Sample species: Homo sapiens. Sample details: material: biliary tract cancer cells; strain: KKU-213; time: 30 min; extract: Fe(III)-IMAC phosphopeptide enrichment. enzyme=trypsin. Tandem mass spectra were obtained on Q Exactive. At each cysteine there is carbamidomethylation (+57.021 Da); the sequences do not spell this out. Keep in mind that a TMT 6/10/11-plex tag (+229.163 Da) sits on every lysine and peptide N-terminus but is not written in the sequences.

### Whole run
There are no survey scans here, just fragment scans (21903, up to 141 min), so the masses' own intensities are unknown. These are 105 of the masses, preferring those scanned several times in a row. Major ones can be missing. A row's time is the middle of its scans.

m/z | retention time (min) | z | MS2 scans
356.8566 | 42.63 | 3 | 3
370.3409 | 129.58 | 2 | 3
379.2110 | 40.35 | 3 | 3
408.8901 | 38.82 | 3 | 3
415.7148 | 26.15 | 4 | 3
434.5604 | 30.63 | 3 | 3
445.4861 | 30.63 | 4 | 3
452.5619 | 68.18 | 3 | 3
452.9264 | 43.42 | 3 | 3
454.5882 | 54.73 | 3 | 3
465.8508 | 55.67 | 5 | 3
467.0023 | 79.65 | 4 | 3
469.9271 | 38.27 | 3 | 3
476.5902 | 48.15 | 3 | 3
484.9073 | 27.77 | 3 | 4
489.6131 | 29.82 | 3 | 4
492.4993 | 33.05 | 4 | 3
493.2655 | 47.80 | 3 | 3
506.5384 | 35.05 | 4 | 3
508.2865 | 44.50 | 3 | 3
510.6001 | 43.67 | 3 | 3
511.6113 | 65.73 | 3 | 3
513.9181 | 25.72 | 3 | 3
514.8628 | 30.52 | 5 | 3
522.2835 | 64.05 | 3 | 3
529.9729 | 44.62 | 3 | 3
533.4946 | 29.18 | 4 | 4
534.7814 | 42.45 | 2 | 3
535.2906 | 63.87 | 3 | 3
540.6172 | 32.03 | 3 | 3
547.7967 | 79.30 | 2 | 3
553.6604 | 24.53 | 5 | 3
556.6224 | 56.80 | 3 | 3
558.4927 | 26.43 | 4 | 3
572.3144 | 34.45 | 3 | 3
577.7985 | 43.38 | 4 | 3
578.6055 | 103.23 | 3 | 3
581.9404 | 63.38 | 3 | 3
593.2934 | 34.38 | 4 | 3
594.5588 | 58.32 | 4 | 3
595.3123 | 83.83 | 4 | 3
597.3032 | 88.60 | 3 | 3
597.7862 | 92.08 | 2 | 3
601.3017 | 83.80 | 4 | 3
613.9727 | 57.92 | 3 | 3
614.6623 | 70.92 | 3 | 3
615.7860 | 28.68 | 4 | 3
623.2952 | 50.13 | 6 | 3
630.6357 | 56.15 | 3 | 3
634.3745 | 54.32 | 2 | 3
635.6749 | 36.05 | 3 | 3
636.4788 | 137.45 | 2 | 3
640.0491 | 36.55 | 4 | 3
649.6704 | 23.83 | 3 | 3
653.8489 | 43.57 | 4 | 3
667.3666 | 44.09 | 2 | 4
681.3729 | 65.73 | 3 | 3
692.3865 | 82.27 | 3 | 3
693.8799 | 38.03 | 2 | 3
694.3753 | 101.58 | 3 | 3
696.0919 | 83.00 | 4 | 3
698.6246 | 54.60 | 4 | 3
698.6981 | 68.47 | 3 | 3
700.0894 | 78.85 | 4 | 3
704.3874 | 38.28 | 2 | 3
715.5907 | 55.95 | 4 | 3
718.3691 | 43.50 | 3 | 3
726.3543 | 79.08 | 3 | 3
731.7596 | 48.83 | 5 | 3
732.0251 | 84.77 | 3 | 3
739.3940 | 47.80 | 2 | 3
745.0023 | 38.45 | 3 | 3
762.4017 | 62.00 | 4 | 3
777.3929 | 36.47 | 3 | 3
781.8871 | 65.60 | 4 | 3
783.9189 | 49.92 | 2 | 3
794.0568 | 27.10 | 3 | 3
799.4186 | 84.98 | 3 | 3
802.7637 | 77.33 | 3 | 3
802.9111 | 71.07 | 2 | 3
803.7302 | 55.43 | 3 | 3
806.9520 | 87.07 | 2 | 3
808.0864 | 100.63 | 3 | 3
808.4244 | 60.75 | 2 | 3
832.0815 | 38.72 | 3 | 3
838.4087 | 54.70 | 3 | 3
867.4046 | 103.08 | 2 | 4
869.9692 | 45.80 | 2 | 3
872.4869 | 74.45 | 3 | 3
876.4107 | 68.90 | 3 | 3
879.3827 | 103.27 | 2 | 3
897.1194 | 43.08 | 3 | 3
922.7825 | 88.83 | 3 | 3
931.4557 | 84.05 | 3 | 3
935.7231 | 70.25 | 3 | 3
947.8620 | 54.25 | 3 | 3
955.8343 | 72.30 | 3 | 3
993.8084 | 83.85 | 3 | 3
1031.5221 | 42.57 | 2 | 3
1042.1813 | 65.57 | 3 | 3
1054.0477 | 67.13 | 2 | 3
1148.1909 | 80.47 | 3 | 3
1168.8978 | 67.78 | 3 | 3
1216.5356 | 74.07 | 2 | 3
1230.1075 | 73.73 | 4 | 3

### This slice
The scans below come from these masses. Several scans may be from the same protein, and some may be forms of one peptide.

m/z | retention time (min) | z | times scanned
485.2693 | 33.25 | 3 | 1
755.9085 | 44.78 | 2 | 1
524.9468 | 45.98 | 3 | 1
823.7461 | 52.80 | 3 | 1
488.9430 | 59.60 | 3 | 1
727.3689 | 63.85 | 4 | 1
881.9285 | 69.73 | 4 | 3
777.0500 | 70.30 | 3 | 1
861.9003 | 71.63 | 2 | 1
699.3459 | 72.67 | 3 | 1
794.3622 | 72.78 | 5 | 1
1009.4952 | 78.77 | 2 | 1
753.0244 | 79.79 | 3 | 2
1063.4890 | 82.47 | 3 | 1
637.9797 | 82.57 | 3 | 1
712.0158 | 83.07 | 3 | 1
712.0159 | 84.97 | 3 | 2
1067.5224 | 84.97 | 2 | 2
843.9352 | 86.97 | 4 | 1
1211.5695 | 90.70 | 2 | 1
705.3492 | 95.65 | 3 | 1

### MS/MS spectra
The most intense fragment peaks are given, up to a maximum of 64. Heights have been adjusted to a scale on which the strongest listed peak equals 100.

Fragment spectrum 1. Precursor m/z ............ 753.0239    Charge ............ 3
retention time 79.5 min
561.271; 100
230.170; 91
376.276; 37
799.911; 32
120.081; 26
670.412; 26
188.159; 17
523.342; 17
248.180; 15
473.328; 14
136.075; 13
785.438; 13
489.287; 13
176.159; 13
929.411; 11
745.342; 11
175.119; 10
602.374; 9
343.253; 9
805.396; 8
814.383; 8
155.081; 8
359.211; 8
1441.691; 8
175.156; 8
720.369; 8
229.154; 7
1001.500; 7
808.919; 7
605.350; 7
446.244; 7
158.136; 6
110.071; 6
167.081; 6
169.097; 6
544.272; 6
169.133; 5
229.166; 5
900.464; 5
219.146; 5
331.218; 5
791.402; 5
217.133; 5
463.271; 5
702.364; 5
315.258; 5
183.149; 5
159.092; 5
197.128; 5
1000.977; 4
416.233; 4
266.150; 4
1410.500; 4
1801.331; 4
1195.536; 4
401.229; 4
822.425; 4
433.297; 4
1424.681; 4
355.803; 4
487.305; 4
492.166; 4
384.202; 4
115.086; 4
Labelled peaks:
m/z 376.276: y1 +K
m/z 523.342: y2 +F
m/z 670.412: y3 +F
m/z 785.438: y4 +D
m/z 900.464: y5 +D
m/z 359.211: b1 +E
m/z 446.244: b2 +S
m/z 561.271: b3 +D
m/z 805.396: b5 +PF
m/z 799.911: y12-H3PO4^2
m/z 544.272: b8-H3PO4^2
m/z 745.342: b12-H3PO4^2
m/z 331.218: a1
m/z 720.369: prec-H3PO4^3
m/z 401.229: PFR internal
m/z 120.081: imm. F
m/z 230.170: intact tag
Best candidate: ESDPFRGS[Phospho]ATDDFFK [very strong]
From: Epidermal growth factor receptor substrate 15-like 1 (EPS15L1, Q9UBC2)

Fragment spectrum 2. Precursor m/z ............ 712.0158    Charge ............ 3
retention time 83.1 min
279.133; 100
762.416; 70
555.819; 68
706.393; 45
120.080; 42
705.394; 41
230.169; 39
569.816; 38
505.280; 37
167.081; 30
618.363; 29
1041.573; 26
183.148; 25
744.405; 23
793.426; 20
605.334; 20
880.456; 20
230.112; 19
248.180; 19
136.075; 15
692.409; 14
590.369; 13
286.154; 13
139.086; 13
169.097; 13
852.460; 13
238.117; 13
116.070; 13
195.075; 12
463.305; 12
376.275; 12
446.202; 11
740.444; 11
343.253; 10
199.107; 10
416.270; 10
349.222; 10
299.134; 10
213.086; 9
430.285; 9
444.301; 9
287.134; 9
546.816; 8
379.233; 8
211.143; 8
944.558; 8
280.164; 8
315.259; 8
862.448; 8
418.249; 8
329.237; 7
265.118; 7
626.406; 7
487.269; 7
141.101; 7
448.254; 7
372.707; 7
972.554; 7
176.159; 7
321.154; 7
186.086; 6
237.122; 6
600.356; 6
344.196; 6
Labelled peaks:
m/z 279.133: y2 +PY
m/z 418.249: b2 +TS
m/z 505.280: b3 +S
m/z 618.363: b4 +I
m/z 705.394: b5 +S
m/z 762.416: b6 +G
m/z 972.554: b8 +PL
m/z 487.269: b3-H2O
m/z 600.356: b4-H2O
m/z 744.405: b6-H2O
m/z 1041.573: b9-H3PO4
m/z 590.369: a4
m/z 944.558: a8
m/z 287.134: TGQ internal
m/z 136.075: imm. Y
m/z 230.169: intact tag
Best candidate: TSSISGPLS[Phospho]PAYTGQVPY [strong]
From: Isoform 2 of Spectrin beta chain, non-erythrocytic 1 (SPTBN1, Q01082-3)

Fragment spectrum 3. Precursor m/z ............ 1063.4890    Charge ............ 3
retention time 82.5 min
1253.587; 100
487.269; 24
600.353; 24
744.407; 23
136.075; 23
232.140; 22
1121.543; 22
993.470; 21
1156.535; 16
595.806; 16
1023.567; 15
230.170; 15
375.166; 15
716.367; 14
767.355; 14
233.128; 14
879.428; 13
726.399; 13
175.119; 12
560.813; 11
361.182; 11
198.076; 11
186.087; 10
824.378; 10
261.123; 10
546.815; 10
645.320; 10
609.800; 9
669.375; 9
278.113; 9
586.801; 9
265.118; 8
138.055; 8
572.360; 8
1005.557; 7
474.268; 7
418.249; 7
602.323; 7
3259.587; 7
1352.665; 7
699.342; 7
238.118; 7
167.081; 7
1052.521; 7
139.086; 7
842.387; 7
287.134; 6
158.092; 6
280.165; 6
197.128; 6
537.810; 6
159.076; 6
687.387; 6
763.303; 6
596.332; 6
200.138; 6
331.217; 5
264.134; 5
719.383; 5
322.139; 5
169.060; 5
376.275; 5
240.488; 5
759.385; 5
Labelled peaks:
m/z 175.119: y1 +R
m/z 232.140: y2 +G
m/z 361.182: y3 +E
m/z 474.268: y4 +L
m/z 602.323: y5 +Q
m/z 716.367: y6 +N
m/z 879.428: y7 +Y
m/z 993.470: y8 +N
m/z 1156.535: y9 +Y
m/z 1253.587: y10 +P
m/z 1352.665: y11 +V
m/z 331.217: b1 +T
m/z 418.249: b2 +S
m/z 842.387: b6
m/z 1052.521: b8 +PL
m/z 158.092: y1-NH3
m/z 699.342: y6-NH3
m/z 487.269: b3-H3PO4
m/z 600.353: b4-H3PO4
m/z 687.387: b5-H3PO4
m/z 767.355: b5-H2O
m/z 744.407: b6-H3PO4
m/z 824.378: b6-H2O
m/z 1121.543: b9-H3PO4
m/z 159.076: TG internal
m/z 186.087: GQ internal
m/z 197.128: VP internal
m/z 233.128: PY-CO internal
m/z 261.123: PY internal
m/z 265.118: YT internal
m/z 278.113: YN internal
m/z 287.134: TGQ internal
m/z 322.139: YTG internal
m/z 375.166: PYN internal
m/z 136.075: imm. Y
m/z 230.170: intact tag
Best candidate: TSS[Phospho]ISGPLS[Phospho]PAYTGQVPYNYNQLEGR [strong]
From: Isoform 2 of Spectrin beta chain, non-erythrocytic 1 (SPTBN1, Q01082-3)

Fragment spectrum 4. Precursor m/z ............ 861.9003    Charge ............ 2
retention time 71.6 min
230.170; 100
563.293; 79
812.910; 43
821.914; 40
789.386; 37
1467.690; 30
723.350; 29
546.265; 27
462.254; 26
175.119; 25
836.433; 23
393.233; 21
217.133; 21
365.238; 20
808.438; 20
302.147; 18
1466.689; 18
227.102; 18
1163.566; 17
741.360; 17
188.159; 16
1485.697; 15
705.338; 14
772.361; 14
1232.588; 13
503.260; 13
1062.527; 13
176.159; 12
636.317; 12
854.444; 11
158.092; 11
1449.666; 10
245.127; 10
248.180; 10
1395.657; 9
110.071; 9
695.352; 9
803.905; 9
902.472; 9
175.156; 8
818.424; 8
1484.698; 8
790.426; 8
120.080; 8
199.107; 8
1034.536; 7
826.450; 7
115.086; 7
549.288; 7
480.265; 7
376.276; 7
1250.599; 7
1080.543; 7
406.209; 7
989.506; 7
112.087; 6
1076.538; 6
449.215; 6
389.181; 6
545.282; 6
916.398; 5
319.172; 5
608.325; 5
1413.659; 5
Labelled peaks:
m/z 175.119: y1 +R
m/z 319.172: y3 +GS
m/z 563.293: y5 +PF
m/z 789.386: y7 +PE
m/z 902.472: y8 +I
m/z 989.506: y9 +S
m/z 1076.538: y10 +S
m/z 1163.566: y11 +S
m/z 393.233: b1 +Y
m/z 158.092: y1-NH3
m/z 245.127: y2-NH3
m/z 302.147: y3-NH3
m/z 449.215: y4-NH3
m/z 545.282: y5-H2O
m/z 546.265: y5-NH3
m/z 772.361: y7-NH3
m/z 1232.588: y12-H3PO4
m/z 462.254: b2-H3PO4
m/z 549.288: b3-H3PO4
m/z 636.317: b4-H3PO4
m/z 723.350: b5-H3PO4
m/z 836.433: b6-H3PO4
m/z 916.398: b6-H2O
m/z 1062.527: b8-H3PO4
m/z 365.238: a1
m/z 812.910: prec-H3PO4^2
m/z 199.107: PE-CO internal
m/z 227.102: PE internal
m/z 389.181: PFGS internal
m/z 112.087: imm. R-NH3
m/z 120.080: imm. F
m/z 230.170: intact tag
Best candidate: YS[Phospho]SSSIPEPFGSR [moderate]; or YSS[Phospho]SSIPEPFGSR [very weak]
Positional isomers that this scan does not fully resolve.
From: RelA-associated inhibitor (PPP1R13L, Q8WUF5)

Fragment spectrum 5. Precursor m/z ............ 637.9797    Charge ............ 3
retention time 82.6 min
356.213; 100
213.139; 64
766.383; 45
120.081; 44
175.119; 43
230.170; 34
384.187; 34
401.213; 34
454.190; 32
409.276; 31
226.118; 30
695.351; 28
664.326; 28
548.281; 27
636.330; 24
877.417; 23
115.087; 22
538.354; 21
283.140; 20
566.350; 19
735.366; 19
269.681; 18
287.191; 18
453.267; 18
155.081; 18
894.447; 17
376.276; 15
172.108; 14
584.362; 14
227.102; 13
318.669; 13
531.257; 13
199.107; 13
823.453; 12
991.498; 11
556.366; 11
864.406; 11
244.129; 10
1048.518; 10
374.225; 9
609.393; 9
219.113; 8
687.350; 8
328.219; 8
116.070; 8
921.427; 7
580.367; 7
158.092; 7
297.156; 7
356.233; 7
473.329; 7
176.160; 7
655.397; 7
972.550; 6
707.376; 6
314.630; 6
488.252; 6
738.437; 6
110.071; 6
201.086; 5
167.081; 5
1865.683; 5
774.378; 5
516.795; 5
Labelled peaks:
m/z 175.119: y1 +R
m/z 401.213: y3 +PE
m/z 548.281: y4 +F
m/z 695.351: y5 +F
m/z 766.383: y6 +A
m/z 894.447: y7 +Q
m/z 991.498: y8 +P
m/z 1048.518: y9 +G
m/z 287.191: b1 +G
m/z 454.190: b2 +S[Phospho]
m/z 664.326: b4 +PL
m/z 735.366: b5 +A
m/z 864.406: b6 +E
m/z 921.427: b7 +G
m/z 158.092: y1-NH3
m/z 384.187: y3-NH3
m/z 531.257: y4-NH3
m/z 877.417: y7-NH3
m/z 356.213: b2-H3PO4
m/z 453.267: b3-H3PO4
m/z 566.350: b4-H3PO4
m/z 823.453: b7-H3PO4
m/z 636.330: a4
m/z 155.081: GP internal
m/z 199.107: PE-CO internal
m/z 201.086: AE internal
m/z 219.113: AF internal
m/z 226.118: PQ internal
m/z 227.102: PE internal
m/z 283.140: GPQ internal
m/z 297.156: PQA internal
m/z 120.081: imm. F
m/z 230.170: intact tag
Best candidate: GS[Phospho]PLAEGPQAFFPER [very strong]
From: RelA-associated inhibitor (PPP1R13L, Q8WUF5)

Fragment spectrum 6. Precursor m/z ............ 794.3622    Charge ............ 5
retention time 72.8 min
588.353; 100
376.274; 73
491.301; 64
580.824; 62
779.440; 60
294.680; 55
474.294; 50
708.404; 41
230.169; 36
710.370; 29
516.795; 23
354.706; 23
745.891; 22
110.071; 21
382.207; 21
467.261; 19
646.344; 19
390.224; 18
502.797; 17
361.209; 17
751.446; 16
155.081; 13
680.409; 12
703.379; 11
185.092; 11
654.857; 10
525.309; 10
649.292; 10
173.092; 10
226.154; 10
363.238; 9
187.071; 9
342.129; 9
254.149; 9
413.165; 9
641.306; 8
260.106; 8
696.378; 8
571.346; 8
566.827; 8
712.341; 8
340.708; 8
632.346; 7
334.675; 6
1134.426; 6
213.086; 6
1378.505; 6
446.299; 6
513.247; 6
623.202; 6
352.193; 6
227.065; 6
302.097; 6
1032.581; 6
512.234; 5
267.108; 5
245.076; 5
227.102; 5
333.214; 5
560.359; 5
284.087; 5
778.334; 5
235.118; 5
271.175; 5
Labelled peaks:
m/z 376.274: y1 +K
m/z 491.301: y2 +D
m/z 588.353: y3 +P
m/z 294.680: y3^2
m/z 703.379: y4 +D
m/z 352.193: y4^2
m/z 1134.426: y18^2
m/z 361.209: b1 +M
m/z 474.294: b2 +L
m/z 571.346: b3 +P
m/z 708.404: b4 +H
m/z 354.706: b4^2
m/z 779.440: b5 +A
m/z 390.224: b5^2
m/z 467.261: b7^2 +PG
m/z 1032.581: b8 +V
m/z 516.795: b8^2
m/z 580.824: b9^2 +Q
m/z 646.344: b10^2 +M
m/z 710.370: b11^2 +Q
m/z 745.891: b12^2 +A
m/z 333.214: a1
m/z 446.299: a2
m/z 680.409: a4
m/z 751.446: a5
m/z 155.081: PG internal
m/z 185.092: DP-CO internal
m/z 187.071: DA internal
m/z 213.086: DP internal
m/z 227.065: ED-H2O internal
m/z 227.102: PE internal
m/z 235.118: PH internal
m/z 245.076: ED internal
m/z 254.149: PGV internal
m/z 260.106: QM internal
m/z 267.108: HE internal
m/z 284.087: GDE-H2O internal
m/z 302.097: GDE internal
m/z 342.129: PED internal
m/z 382.207: PGVQ internal
m/z 413.165: PEDA internal
m/z 512.234: PEDAV internal
m/z 513.247: PGVQM internal
m/z 641.306: PGVQMQ internal
m/z 649.292: PEDAVH internal
m/z 110.071: imm. H
m/z 230.169: intact tag
Best candidate: MLPHAPGVQMQAIPEDAVHEDS[Phospho]GDEDGEDPDK [very strong]
From: Histone deacetylase 2 (HDAC2, Q92769)

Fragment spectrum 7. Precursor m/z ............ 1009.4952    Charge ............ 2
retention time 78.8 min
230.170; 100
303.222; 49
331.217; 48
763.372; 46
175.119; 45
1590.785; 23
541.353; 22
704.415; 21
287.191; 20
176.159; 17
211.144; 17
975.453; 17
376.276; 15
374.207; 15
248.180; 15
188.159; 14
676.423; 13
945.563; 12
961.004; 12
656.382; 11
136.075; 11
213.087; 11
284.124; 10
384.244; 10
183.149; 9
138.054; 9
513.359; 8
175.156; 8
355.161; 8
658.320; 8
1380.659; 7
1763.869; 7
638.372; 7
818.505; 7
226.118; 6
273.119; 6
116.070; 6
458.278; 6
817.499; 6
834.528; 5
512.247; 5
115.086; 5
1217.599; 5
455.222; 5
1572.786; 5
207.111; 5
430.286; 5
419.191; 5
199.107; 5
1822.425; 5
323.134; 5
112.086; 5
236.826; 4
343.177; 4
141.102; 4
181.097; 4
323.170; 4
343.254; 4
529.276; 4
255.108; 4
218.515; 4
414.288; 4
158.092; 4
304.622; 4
Labelled peaks:
m/z 175.119: y1 +R
m/z 331.217: b1 +T
m/z 541.353: b3 +PL
m/z 704.415: b4 +Y
m/z 817.499: b5 +L
m/z 945.563: b6 +Q
m/z 158.092: y1-NH3
m/z 273.119: y2-NH3
m/z 529.276: y5-H3PO4
m/z 763.372: y7-H3PO4
m/z 975.453: y9-H3PO4
m/z 303.222: a1
m/z 513.359: a3
m/z 676.423: a4
m/z 284.124: PDA internal
m/z 374.207: PLY internal
m/z 112.086: imm. R-NH3
m/z 136.075: imm. Y
m/z 230.170: intact tag
Best candidate: TPLYLQPDAYGS[Phospho]LDR [very strong]
From: RelA-associated inhibitor (PPP1R13L, Q8WUF5)

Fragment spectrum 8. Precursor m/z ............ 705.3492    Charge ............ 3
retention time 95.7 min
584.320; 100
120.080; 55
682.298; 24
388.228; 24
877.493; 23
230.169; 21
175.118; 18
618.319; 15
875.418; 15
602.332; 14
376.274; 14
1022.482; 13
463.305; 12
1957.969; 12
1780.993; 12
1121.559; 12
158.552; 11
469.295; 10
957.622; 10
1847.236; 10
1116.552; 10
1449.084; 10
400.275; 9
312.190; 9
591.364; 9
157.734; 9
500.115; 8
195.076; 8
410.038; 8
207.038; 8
Labelled peaks:
m/z 175.118: y1 +R
m/z 388.228: y4 +AAA
m/z 618.319: y6 +TE
m/z 875.418: y8 +EQ
m/z 1022.482: y9 +F
m/z 1121.559: y10 +V
m/z 400.275: b2 +GI
m/z 682.298: b4 +S[Phospho]D
m/z 469.295: b3-H3PO4
m/z 584.320: b4-H3PO4
m/z 312.190: PLT internal
m/z 120.080: imm. F
m/z 230.169: intact tag
Best candidate: GIS[Phospho]DPLTVFEQTEAAAR [strong]; or GISDPLT[Phospho]VFEQTEAAAR [very weak]
Positional isomers that this scan does not fully resolve.
From: Alkyldihydroxyacetonephosphate synthase, peroxisomal (AGPS, O00116)

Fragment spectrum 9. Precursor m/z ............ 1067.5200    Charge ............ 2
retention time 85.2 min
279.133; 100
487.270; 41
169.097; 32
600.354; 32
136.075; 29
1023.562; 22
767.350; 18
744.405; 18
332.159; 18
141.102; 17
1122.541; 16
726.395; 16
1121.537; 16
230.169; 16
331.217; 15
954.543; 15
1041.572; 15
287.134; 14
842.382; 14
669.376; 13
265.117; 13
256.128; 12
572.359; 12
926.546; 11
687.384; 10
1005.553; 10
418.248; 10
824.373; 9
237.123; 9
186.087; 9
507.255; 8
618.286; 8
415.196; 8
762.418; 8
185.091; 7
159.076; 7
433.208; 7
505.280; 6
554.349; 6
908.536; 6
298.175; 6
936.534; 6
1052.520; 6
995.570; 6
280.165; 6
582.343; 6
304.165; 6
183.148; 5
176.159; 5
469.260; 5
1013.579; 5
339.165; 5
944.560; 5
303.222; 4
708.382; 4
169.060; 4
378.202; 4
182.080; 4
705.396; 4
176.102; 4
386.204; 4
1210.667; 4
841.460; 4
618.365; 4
Same neutral mass as scan 2, at another charge, but 2 min later. A modification may sit on another residue here, which would move the fragments between the two sites. Recurring here: that scan's b2, b3, b4 and y2.
Labelled peaks:
m/z 182.080: y1 +Y
m/z 279.133: y2 +P
m/z 378.202: y3 +V
m/z 331.217: b1 +T
m/z 418.248: b2 +S
m/z 505.280: b3 +S
m/z 618.365: b4 +I
m/z 842.382: b6 +S[Phospho]G
m/z 1052.520: b8 +PL
m/z 487.270: b3-H2O
m/z 600.354: b4-H2O
m/z 687.384: b5-H3PO4
m/z 767.350: b5-H2O
m/z 744.405: b6-H3PO4
m/z 824.373: b6-H2O
m/z 841.460: b7-H3PO4
m/z 954.543: b8-H3PO4
m/z 1041.572: b9-H3PO4
m/z 1121.537: b9-H2O
m/z 303.222: a1
m/z 141.102: PA-CO internal
m/z 159.076: TG internal
m/z 169.097: PA internal
m/z 185.091: SP internal
m/z 186.087: GQ internal
m/z 237.123: YT-CO internal
m/z 256.128: SPA internal
m/z 265.117: YT internal
m/z 280.165: PLS-H2O internal
m/z 287.134: TGQ internal
m/z 298.175: PLS internal
m/z 332.159: PAY internal
m/z 386.204: TGQV internal
m/z 433.208: PAYT internal
m/z 618.286: PAYTGQ internal
m/z 136.075: imm. Y
m/z 230.169: intact tag
m/z 1122.541: b9-H2O isotope
Best candidate: TSSIS[Phospho]GPLSPAYTGQVPY [moderate]; or TSS[Phospho]ISGPLSPAYTGQVPY [very weak]
Positional isomers that this scan does not fully resolve.
From: Isoform 2 of Spectrin beta chain, non-erythrocytic 1 (SPTBN1, Q01082-3)

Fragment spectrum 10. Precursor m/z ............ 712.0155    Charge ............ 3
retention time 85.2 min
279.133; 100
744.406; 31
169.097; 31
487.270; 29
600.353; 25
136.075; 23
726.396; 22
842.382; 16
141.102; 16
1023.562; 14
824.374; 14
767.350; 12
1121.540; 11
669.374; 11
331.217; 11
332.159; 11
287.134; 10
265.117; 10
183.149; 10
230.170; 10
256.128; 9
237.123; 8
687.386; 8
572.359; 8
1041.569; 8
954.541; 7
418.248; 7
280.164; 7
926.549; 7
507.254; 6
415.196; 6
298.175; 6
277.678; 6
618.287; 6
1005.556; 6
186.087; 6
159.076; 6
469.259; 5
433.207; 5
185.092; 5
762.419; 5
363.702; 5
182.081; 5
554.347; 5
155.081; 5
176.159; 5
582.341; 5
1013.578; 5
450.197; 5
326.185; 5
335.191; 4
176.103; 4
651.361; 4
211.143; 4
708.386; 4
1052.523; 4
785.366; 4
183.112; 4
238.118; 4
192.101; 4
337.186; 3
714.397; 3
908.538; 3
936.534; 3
Relative to scan 3, the neutral mass is about 1054.42 Da lighter. The peaks in common include that scan's b1, b2, b6 and b8.
Labelled peaks:
m/z 182.081: y1 +Y
m/z 279.133: y2 +P
m/z 331.217: b1 +T
m/z 418.248: b2 +S
m/z 785.366: b5 +S[Phospho]IS
m/z 842.382: b6 +G
m/z 1052.523: b8 +PL
m/z 487.270: b3-H3PO4
m/z 600.353: b4-H3PO4
m/z 687.386: b5-H3PO4
m/z 767.350: b5-H2O
m/z 744.406: b6-H3PO4
m/z 824.374: b6-H2O
m/z 954.541: b8-H3PO4
m/z 1041.569: b9-H3PO4
m/z 1121.540: b9-H2O
m/z 141.102: PA-CO internal
m/z 155.081: GP internal
m/z 159.076: TG internal
m/z 169.097: PA internal
m/z 183.149: PL-CO internal
m/z 185.092: SP internal
m/z 186.087: GQ internal
m/z 211.143: PL internal
m/z 237.123: YT-CO internal
m/z 238.118: SPA-H2O internal
m/z 256.128: SPA internal
m/z 265.117: YT internal
m/z 280.164: PLS-H2O internal
m/z 287.134: TGQ internal
m/z 298.175: PLS internal
m/z 332.159: PAY internal
m/z 433.207: PAYT internal
m/z 450.197: YTGQ internal
m/z 618.287: PAYTGQ internal
m/z 136.075: imm. Y
m/z 230.170: intact tag
Best candidate: TSS[Phospho]ISGPLSPAYTGQVPY [strong]
From: Isoform 2 of Spectrin beta chain, non-erythrocytic 1 (SPTBN1, Q01082-3)

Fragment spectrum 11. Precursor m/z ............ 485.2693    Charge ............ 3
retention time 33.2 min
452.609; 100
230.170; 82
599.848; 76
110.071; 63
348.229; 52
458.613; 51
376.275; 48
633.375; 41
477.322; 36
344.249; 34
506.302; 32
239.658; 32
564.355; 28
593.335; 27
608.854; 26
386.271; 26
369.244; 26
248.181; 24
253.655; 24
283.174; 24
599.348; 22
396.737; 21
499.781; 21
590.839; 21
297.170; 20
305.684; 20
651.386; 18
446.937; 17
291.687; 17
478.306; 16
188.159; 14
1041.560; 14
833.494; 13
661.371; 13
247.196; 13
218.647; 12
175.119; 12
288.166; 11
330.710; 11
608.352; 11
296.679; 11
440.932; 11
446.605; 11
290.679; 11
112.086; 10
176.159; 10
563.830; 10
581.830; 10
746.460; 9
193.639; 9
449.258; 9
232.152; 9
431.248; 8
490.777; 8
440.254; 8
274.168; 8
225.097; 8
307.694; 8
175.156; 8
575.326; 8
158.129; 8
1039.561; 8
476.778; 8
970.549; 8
Labelled peaks:
m/z 376.275: y1 +K
m/z 477.322: y2 +T
m/z 564.355: y3 +S
m/z 386.271: b1 +R
m/z 193.639: b1^2
m/z 305.684: b3^2 +HS
m/z 274.168: y3-NH3^2
m/z 633.375: y4-H3PO4
m/z 746.460: y5-H3PO4
m/z 833.494: y6-H3PO4
m/z 970.549: y7-H3PO4
m/z 506.302: b2-NH3
m/z 253.655: b2-NH3^2
m/z 593.335: b3-NH3
m/z 296.679: b3-H2O^2
m/z 297.170: b3-NH3^2
m/z 396.737: b5-H3PO4^2
m/z 440.254: b6-H3PO4^2
m/z 490.777: b7-H3PO4^2
m/z 452.609: prec-H3PO4^3
m/z 225.097: HS internal
m/z 110.071: imm. H
m/z 112.086: imm. R-NH3
m/z 230.170: intact tag
Best candidate: RHSLS[Phospho]STK [moderate]; or RHS[Phospho]LSSTK [very weak]
Positional isomers that this scan does not fully resolve.
From: Huntingtin (HTT, P42858)

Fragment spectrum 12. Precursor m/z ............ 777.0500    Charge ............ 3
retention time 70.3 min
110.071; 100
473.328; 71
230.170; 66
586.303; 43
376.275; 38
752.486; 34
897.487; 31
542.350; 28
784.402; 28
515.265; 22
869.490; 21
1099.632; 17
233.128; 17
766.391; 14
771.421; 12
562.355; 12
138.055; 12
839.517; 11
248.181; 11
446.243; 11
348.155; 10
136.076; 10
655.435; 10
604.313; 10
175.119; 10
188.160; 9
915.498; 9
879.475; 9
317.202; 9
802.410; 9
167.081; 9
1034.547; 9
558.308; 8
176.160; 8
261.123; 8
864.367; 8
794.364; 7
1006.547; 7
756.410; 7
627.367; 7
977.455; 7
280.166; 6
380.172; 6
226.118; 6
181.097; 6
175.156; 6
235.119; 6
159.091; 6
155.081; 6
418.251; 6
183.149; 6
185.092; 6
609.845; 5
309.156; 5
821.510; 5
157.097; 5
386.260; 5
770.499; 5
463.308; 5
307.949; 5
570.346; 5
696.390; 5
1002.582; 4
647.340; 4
Labelled peaks:
m/z 376.275: y1 +K
m/z 473.328: y2 +P
m/z 317.202: b1 +S
m/z 446.243: b2 +E
m/z 542.350: y3-H3PO4
m/z 655.435: y4-H3PO4
m/z 752.486: y5-H3PO4
m/z 839.517: y6-H3PO4
m/z 1002.582: y7-H3PO4
m/z 1099.632: y8-H3PO4
m/z 766.391: y11-NH3^2
m/z 515.265: b3-H3PO4
m/z 586.303: b4-H3PO4
m/z 784.402: b6-H3PO4
m/z 864.367: b6-H2O
m/z 897.487: b7-H3PO4
m/z 977.455: b7-H2O
m/z 1034.547: b8-H3PO4
m/z 418.251: a2
m/z 157.097: SP-CO internal
m/z 167.081: SP-H2O internal
m/z 185.092: SP internal
m/z 233.128: PY-CO internal
m/z 235.119: HP internal
m/z 261.123: PY internal
m/z 348.155: PYS internal
m/z 110.071: imm. H
m/z 136.076: imm. Y
m/z 230.170: intact tag
Best candidate: SES[Phospho]APTLHPYSPLS[Phospho]PK [moderate]; or SESAPT[Phospho]LHPYSPLS[Phospho]PK [very weak]
Positional isomers that this scan does not fully resolve.
From: RelA-associated inhibitor (PPP1R13L, Q8WUF5)

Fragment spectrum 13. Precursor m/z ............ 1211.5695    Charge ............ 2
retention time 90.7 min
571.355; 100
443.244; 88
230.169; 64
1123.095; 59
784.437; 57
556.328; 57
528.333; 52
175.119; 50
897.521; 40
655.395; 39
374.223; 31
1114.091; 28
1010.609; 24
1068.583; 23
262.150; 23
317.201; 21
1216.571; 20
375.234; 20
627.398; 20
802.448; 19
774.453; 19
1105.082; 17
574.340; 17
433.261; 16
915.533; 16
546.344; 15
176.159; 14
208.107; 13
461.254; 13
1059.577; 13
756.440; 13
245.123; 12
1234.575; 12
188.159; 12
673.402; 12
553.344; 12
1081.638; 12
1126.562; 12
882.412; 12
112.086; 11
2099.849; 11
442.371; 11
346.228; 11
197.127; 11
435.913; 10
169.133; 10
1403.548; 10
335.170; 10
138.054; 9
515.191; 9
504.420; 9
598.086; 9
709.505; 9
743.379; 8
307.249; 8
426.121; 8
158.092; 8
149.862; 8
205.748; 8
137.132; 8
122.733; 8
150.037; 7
Labelled peaks:
m/z 175.119: y1 +R
m/z 262.150: y2 +S
m/z 375.234: y3 +L
m/z 571.355: y5 +PV
m/z 317.201: b1 +S
m/z 374.223: b2 +G
m/z 882.412: b6
m/z 158.092: y1-NH3
m/z 245.123: y2-NH3
m/z 553.344: y5-H2O
m/z 1216.571: y13-H3PO4
m/z 443.244: b3-H3PO4
m/z 556.328: b4-H3PO4
m/z 655.395: b5-H3PO4
m/z 784.437: b6-H3PO4
m/z 897.521: b7-H3PO4
m/z 1010.609: b8-H3PO4
m/z 1081.638: b9-H3PO4
m/z 346.228: a2
m/z 169.133: PV-CO internal
m/z 197.127: PV internal
m/z 112.086: imm. R-NH3
m/z 230.169: intact tag
Best candidate: SGS[Phospho]IVELIAGGGSSCS[Phospho]PVLSR [moderate]; or SGS[Phospho]IVELIAGGGS[Phospho]SCSPVLSR [very weak]; or SGS[Phospho]IVELIAGGGSS[Phospho]CSPVLSR [very weak]
Positional isomers that this scan does not fully resolve.
From: Huntingtin (HTT, P42858)

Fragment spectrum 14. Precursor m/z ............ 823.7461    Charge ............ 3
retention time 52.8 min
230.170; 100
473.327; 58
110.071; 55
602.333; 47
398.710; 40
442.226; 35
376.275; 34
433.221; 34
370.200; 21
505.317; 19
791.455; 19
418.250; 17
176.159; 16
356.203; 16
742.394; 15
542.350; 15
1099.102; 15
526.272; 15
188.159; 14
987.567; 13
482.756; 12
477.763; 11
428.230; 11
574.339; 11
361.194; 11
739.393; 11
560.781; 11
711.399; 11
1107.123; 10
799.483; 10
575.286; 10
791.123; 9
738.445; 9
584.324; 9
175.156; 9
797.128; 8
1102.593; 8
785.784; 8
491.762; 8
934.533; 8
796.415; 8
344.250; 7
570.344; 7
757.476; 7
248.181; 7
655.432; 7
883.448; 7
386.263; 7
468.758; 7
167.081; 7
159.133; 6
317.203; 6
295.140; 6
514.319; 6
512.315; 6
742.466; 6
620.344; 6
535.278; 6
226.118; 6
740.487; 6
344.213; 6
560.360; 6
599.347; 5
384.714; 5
Labelled peaks:
m/z 376.275: y1 +K
m/z 473.327: y2 +P
m/z 317.203: b1 +S
m/z 418.250: b2 +T
m/z 602.333: b4 +PS
m/z 739.393: b5 +H
m/z 370.200: b5^2
m/z 796.415: b6 +G
m/z 398.710: b6^2
m/z 883.448: b7 +S
m/z 442.226: b7^2
m/z 491.762: b8^2 +V
m/z 535.278: b9^2 +S
m/z 542.350: y3-H3PO4
m/z 655.432: y4-H3PO4
m/z 742.466: y5-H3PO4
m/z 799.483: y6-H3PO4
m/z 987.567: y8-H3PO4
m/z 584.324: b4-H2O
m/z 361.194: b5-H2O^2
m/z 433.221: b7-H2O^2
m/z 482.756: b8-H2O^2
m/z 526.272: b9-H2O^2
m/z 574.339: a4
m/z 711.399: a5
m/z 110.071: imm. H
m/z 230.170: intact tag
Best candidate: STPSHGSVSSLNSTGSLS[Phospho]PK with an M+1 precursor [strong]; or STPSHGSVSSLNSTGS[Phospho]LSPK with an M+1 precursor [very weak]
Positional isomers that this scan does not fully resolve.
From: Epidermal growth factor receptor substrate 15-like 1 (EPS15L1, Q9UBC2)

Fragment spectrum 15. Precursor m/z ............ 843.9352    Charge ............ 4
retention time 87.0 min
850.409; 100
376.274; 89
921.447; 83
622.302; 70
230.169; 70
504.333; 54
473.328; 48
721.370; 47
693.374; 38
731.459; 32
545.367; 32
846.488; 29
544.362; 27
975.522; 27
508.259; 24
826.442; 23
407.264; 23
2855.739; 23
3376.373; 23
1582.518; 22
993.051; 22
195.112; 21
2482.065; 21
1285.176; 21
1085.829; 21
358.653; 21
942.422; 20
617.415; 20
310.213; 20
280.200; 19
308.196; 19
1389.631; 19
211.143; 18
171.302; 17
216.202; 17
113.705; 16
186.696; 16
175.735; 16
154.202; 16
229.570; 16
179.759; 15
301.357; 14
Labelled peaks:
m/z 376.274: y1 +K
m/z 504.333: y2 +Q
m/z 617.415: y3 +L
m/z 731.459: y5 +GG
m/z 846.488: y6 +N[Deamidated]
m/z 975.522: y7 +E
m/z 508.259: b2 +DY
m/z 622.302: b3 +N
m/z 721.370: b4 +V
m/z 850.409: b5 +E
m/z 921.447: b6 +A
m/z 693.374: a4
m/z 195.112: PP internal
m/z 211.143: LP internal
m/z 308.196: LPP internal
m/z 310.213: VLP internal
m/z 407.264: VLPP internal
m/z 230.169: intact tag
Best candidate: DYNVEAPPPS[Phospho]SPSVLPPLVEEN[Deamidated]GGLQK [strong]
From: CTD small phosphatase-like protein (CTDSPL, O15194)

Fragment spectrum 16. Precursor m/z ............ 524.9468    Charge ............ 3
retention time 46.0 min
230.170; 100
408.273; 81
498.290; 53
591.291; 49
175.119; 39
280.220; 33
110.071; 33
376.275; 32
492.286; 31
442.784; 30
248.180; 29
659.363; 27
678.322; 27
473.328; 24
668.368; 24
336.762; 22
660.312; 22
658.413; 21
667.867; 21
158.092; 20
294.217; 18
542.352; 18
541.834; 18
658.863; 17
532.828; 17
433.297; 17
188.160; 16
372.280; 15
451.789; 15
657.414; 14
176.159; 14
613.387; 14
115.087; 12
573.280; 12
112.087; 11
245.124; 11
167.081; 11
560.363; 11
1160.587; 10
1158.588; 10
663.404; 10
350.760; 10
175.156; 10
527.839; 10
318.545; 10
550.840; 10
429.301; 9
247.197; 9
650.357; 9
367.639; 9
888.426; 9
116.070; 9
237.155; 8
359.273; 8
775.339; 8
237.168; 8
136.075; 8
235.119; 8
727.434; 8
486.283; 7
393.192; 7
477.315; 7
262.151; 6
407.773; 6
Labelled peaks: none made
Best candidate: not identified

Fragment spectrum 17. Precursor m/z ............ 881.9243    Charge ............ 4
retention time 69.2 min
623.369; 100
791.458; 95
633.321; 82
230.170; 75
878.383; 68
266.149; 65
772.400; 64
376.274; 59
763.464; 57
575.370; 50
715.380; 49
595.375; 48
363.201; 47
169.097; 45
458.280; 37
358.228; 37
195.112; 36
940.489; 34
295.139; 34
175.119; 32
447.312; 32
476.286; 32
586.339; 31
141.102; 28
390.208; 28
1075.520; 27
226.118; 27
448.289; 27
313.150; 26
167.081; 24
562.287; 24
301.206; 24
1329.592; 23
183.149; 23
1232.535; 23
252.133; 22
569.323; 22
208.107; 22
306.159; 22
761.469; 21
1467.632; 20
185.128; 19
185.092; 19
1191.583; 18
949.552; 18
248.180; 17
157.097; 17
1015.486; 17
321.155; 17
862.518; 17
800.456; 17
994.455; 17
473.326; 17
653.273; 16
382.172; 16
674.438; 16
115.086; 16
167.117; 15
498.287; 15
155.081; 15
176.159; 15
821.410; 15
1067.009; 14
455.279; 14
Labelled peaks:
m/z 175.119: y1 +R
m/z 306.159: y2 +M
m/z 653.273: y5 +SME
m/z 878.383: y7 +PQ
m/z 1232.535: y10 +PEQ
m/z 1329.592: y11 +P
m/z 301.206: b1 +A
m/z 358.228: b2 +G
m/z 455.279: b3 +P
m/z 623.369: b5 +PA
m/z 791.458: b7 +PA
m/z 595.375: a5
m/z 763.464: a7
m/z 252.133: GPP internal
m/z 266.149: PPA internal
m/z 295.139: PSQ-H2O internal
m/z 313.150: PSQ internal
m/z 363.201: PPAP internal
m/z 476.286: PPAPI internal
m/z 230.170: intact tag
Best candidate: AGPPAPAPPAPIPPPAPSQSS[Phospho]PPEQPQSMEMR with an M+1 precursor [weak]; or AGPPAPAPPAPIPPPAPSQS[Phospho]SPPEQPQSMEMR with an M+1 precursor [very weak]; or AGPPAPAPPAPIPPPAPS[Phospho]QSSPPEQPQSMEMR with an M+1 precursor [very weak]; or AGPPAPAPPAPIPPPAPS[Phospho]Q[Deamidated]SSPPEQPQSMEMR [very weak]
From: RelA-associated inhibitor (PPP1R13L, Q8WUF5)

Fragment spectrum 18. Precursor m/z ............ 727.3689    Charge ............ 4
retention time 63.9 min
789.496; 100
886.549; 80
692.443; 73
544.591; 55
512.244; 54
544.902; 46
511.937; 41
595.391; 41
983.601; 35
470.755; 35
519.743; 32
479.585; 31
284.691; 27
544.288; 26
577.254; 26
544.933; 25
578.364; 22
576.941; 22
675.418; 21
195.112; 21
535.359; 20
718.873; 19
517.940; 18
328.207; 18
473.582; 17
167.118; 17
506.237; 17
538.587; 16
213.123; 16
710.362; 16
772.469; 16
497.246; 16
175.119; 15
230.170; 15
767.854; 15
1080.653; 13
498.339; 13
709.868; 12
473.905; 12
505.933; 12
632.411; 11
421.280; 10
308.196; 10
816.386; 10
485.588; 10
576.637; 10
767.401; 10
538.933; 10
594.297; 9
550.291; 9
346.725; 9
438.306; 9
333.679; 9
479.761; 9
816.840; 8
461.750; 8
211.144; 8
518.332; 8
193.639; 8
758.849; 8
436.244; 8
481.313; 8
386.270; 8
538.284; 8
Labelled peaks:
m/z 175.119: y1 +R
m/z 498.339: y4 +PLL
m/z 595.391: y5 +P
m/z 692.443: y6 +P
m/z 346.725: y6^2
m/z 789.496: y7 +P
m/z 886.549: y8 +P
m/z 983.601: y9 +P
m/z 1080.653: y10 +P
m/z 386.270: b1 +R
m/z 193.639: b1^2
m/z 333.679: b3^2 +LS[Phospho]
m/z 544.902: b11^3
m/z 577.254: b12^3 +P
m/z 481.313: y4-NH3
m/z 578.364: y5-NH3
m/z 675.418: y6-NH3
m/z 772.469: y7-NH3
m/z 284.691: b3-H3PO4^2
m/z 328.207: b4-H3PO4^2
m/z 436.244: b6-H3PO4^2
m/z 519.743: b7-H3PO4^2
m/z 767.854: b11-H3PO4^2
m/z 816.386: b12-H3PO4^2
m/z 167.118: PP-CO internal
m/z 195.112: PP internal
m/z 211.144: PL internal
m/z 308.196: PPL internal
m/z 421.280: PPLL internal
m/z 497.246: PQRD internal
m/z 518.332: PPPLL internal
m/z 594.297: PQRDP internal
m/z 230.170: intact tag
Best candidate: RLS[Phospho]SSES[Phospho]PQRDPPPPPPPPPLLR [strong]; or RLSS[Phospho]SES[Phospho]PQRDPPPPPPPPPLLR [very weak]
Positional isomers that this scan does not fully resolve.
From: Testis-specific Y-encoded-like protein 2 (TSPYL2, Q9H2G4)

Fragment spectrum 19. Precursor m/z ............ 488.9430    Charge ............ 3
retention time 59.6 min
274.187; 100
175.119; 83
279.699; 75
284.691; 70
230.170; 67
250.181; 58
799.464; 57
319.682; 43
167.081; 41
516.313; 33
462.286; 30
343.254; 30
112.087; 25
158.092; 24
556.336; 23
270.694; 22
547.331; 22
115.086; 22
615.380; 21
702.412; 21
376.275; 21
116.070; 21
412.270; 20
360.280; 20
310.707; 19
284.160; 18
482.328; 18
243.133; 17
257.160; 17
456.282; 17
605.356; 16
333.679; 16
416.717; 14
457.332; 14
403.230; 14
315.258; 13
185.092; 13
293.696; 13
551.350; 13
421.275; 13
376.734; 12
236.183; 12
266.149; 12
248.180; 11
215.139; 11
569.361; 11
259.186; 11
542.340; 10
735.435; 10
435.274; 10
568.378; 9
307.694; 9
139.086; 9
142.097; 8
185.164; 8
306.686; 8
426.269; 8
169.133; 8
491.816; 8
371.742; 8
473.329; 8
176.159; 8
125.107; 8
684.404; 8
Labelled peaks:
m/z 175.119: y1 +R
m/z 274.187: y2 +V
m/z 403.230: y3 +E
m/z 516.313: y4 +L
m/z 615.380: y5 +V
m/z 702.412: y6 +S
m/z 799.464: y7 +P
m/z 343.254: b1 +L
m/z 250.181: b2^2 +R
m/z 333.679: b3^2 +S[Phospho]
m/z 158.092: y1-NH3
m/z 257.160: y2-NH3
m/z 684.404: y6-H2O
m/z 482.328: b2-NH3
m/z 568.378: b3-H3PO4
m/z 284.691: b3-H3PO4^2
m/z 376.734: b5-H3PO4^2
m/z 416.717: b5-H2O^2
m/z 426.269: b6-H3PO4^2
m/z 547.331: b8-H3PO4^2
m/z 315.258: a1
m/z 456.282: prec-H3PO4^3
m/z 167.081: PS-H2O internal
m/z 185.092: PS internal
m/z 215.139: LE-CO internal
m/z 243.133: LE internal
m/z 266.149: PSV-H2O internal
m/z 284.160: PSV internal
m/z 112.087: imm. R-NH3
m/z 230.170: intact tag
Best candidate: LRS[Phospho]PSVLEVR [very strong]
From: Rab-3A-interacting protein (RAB3IP, Q96QF0)

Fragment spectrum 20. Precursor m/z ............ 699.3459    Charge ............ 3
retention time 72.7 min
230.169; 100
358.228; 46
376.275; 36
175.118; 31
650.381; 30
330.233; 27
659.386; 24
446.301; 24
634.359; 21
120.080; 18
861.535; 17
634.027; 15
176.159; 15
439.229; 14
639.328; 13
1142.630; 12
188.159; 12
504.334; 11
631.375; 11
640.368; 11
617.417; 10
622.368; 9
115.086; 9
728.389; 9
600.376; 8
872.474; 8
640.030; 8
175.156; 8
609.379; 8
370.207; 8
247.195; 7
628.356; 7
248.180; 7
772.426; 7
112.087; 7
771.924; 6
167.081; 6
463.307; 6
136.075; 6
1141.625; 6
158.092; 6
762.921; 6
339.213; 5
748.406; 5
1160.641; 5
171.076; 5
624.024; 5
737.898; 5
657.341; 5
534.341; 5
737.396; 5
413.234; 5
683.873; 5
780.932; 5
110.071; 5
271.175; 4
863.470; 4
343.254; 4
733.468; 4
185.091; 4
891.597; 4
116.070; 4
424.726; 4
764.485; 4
Labelled peaks:
m/z 175.118: y1 +R
m/z 534.341: y4 +FVL
m/z 891.597: y5 +K
m/z 446.301: y5^2
m/z 358.228: b1 +Q
m/z 158.092: y1-NH3
m/z 271.175: y2-NH3
m/z 631.375: y9-H3PO4^2
m/z 639.328: b4-H3PO4
m/z 330.233: a1
m/z 659.386: SVDK internal
m/z 112.087: imm. R-NH3
m/z 120.080: imm. F
m/z 230.169: intact tag
Best candidate: QPS[Phospho]DS[Phospho]SVDKFVLR [weak]; or QPS[Phospho]DSS[Phospho]VDKFVLR [very weak]; or QPSDS[Phospho]S[Phospho]VDKFVLR [very weak]
Positional isomers that this scan does not fully resolve.
From: Huntingtin (HTT, P42858)

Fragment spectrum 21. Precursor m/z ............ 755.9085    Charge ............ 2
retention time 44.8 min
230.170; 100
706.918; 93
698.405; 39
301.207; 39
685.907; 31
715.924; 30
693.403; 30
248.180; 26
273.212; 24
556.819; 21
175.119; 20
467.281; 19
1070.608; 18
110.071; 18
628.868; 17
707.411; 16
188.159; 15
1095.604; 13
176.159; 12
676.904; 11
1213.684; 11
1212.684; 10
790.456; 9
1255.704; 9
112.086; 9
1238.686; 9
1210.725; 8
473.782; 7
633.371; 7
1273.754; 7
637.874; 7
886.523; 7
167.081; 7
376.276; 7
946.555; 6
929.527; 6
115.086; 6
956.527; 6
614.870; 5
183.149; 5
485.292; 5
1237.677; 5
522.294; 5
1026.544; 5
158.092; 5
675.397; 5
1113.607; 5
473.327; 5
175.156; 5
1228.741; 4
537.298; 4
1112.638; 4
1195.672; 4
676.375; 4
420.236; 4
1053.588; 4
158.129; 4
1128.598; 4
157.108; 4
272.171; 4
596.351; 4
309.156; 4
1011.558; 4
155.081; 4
Labelled peaks:
m/z 175.119: y1 +R
m/z 596.351: y6
m/z 693.403: y7 +P
m/z 946.555: y9 +PR
m/z 473.782: y9^2
m/z 301.207: b1 +A
m/z 157.108: y1-H2O
m/z 158.092: y1-NH3
m/z 676.375: y7-NH3
m/z 929.527: y9-NH3
m/z 1112.638: y11-H3PO4
m/z 556.819: y11-H3PO4^2
m/z 467.281: b3-H3PO4
m/z 273.212: a1
m/z 706.918: prec-H3PO4^2
m/z 309.156: PGPG internal
m/z 112.086: imm. R-NH3
m/z 230.170: intact tag
Best candidate: APS[Phospho]PRPGPGPLR [strong]
From: RelA-associated inhibitor (PPP1R13L, Q8WUF5)

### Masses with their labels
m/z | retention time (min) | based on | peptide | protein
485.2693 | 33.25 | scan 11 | RHSLS[Phospho]STK (site uncertain) | HTT
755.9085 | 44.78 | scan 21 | APS[Phospho]PRPGPGPLR | PPP1R13L
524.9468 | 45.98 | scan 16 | no label | -
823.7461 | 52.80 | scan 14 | STPSHGSVSSLNSTGSLS[Phospho]PK with an M+1 precursor (site uncertain) | EPS15L1
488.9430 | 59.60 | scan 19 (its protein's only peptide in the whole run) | LRS[Phospho]PSVLEVR | RAB3IP (rests on one peptide)
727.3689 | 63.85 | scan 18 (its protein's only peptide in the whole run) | RLS[Phospho]SSES[Phospho]PQRDPPPPPPPPPLLR (site uncertain) | TSPYL2 (rests on one peptide)
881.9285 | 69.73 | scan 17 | AGPPAPAPPAPIPPPAPSQSS[Phospho]PPEQPQSMEMR with an M+1 precursor (modification uncertain) | PPP1R13L
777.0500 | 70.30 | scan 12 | SES[Phospho]APTLHPYSPLS[Phospho]PK (site uncertain) | PPP1R13L
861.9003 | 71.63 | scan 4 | YS[Phospho]SSSIPEPFGSR (site uncertain) | PPP1R13L
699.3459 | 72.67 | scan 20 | QPS[Phospho]DS[Phospho]SVDKFVLR (site uncertain) | HTT
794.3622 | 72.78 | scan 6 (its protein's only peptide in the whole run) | MLPHAPGVQMQAIPEDAVHEDS[Phospho]GDEDGEDPDK | HDAC2 (rests on one peptide)
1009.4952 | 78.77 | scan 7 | TPLYLQPDAYGS[Phospho]LDR | PPP1R13L
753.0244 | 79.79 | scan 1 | ESDPFRGS[Phospho]ATDDFFK | EPS15L1
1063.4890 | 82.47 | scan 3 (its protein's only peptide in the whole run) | TSS[Phospho]ISGPLS[Phospho]PAYTGQVPYNYNQLEGR | SPTBN1 (rests on one peptide)
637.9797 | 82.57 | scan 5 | GS[Phospho]PLAEGPQAFFPER | PPP1R13L
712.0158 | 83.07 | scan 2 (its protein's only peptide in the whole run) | TSSISGPLS[Phospho]PAYTGQVPY | SPTBN1 (rests on one peptide)
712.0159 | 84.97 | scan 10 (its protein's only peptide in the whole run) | TSS[Phospho]ISGPLSPAYTGQVPY | SPTBN1 (rests on one peptide)
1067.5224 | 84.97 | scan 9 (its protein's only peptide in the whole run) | TSSIS[Phospho]GPLSPAYTGQVPY (site uncertain) | SPTBN1 (rests on one peptide)
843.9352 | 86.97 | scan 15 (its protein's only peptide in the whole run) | DYNVEAPPPS[Phospho]SPSVLPPLVEEN[Deamidated]GGLQK | CTDSPL (rests on one peptide)
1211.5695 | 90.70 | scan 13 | SGS[Phospho]IVELIAGGGSSCS[Phospho]PVLSR (site uncertain) | HTT
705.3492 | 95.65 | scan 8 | GIS[Phospho]DPLTVFEQTEAAAR (site uncertain) | AGPS

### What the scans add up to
- Scans 1 and 14: 2 peptides of Epidermal growth factor receptor substrate 15-like 1 (EPS15L1, Q9UBC2). These scans cover residues 238-257 and 665-679 of its 864 residues.
- Scans 2, 3, 9 and 10: 2 peptides of Isoform 2 of Spectrin beta chain, non-erythrocytic 1 (SPTBN1, Q01082-3). These scans cover residues 6-31 of its 2155 residues.
- Scans 4, 5, 7, 12, 17 and 21: 6 peptides of RelA-associated inhibitor (PPP1R13L, Q8WUF5). These scans cover residues 70-82, 100-115, 123-137, 156-167, 186-200 and 577-608 of its 828 residues.
- Scans 11, 13 and 20: 3 peptides of Huntingtin (HTT, P42858). These scans cover residues 417-437, 638-650 and 1860-1867 of its 3142 residues.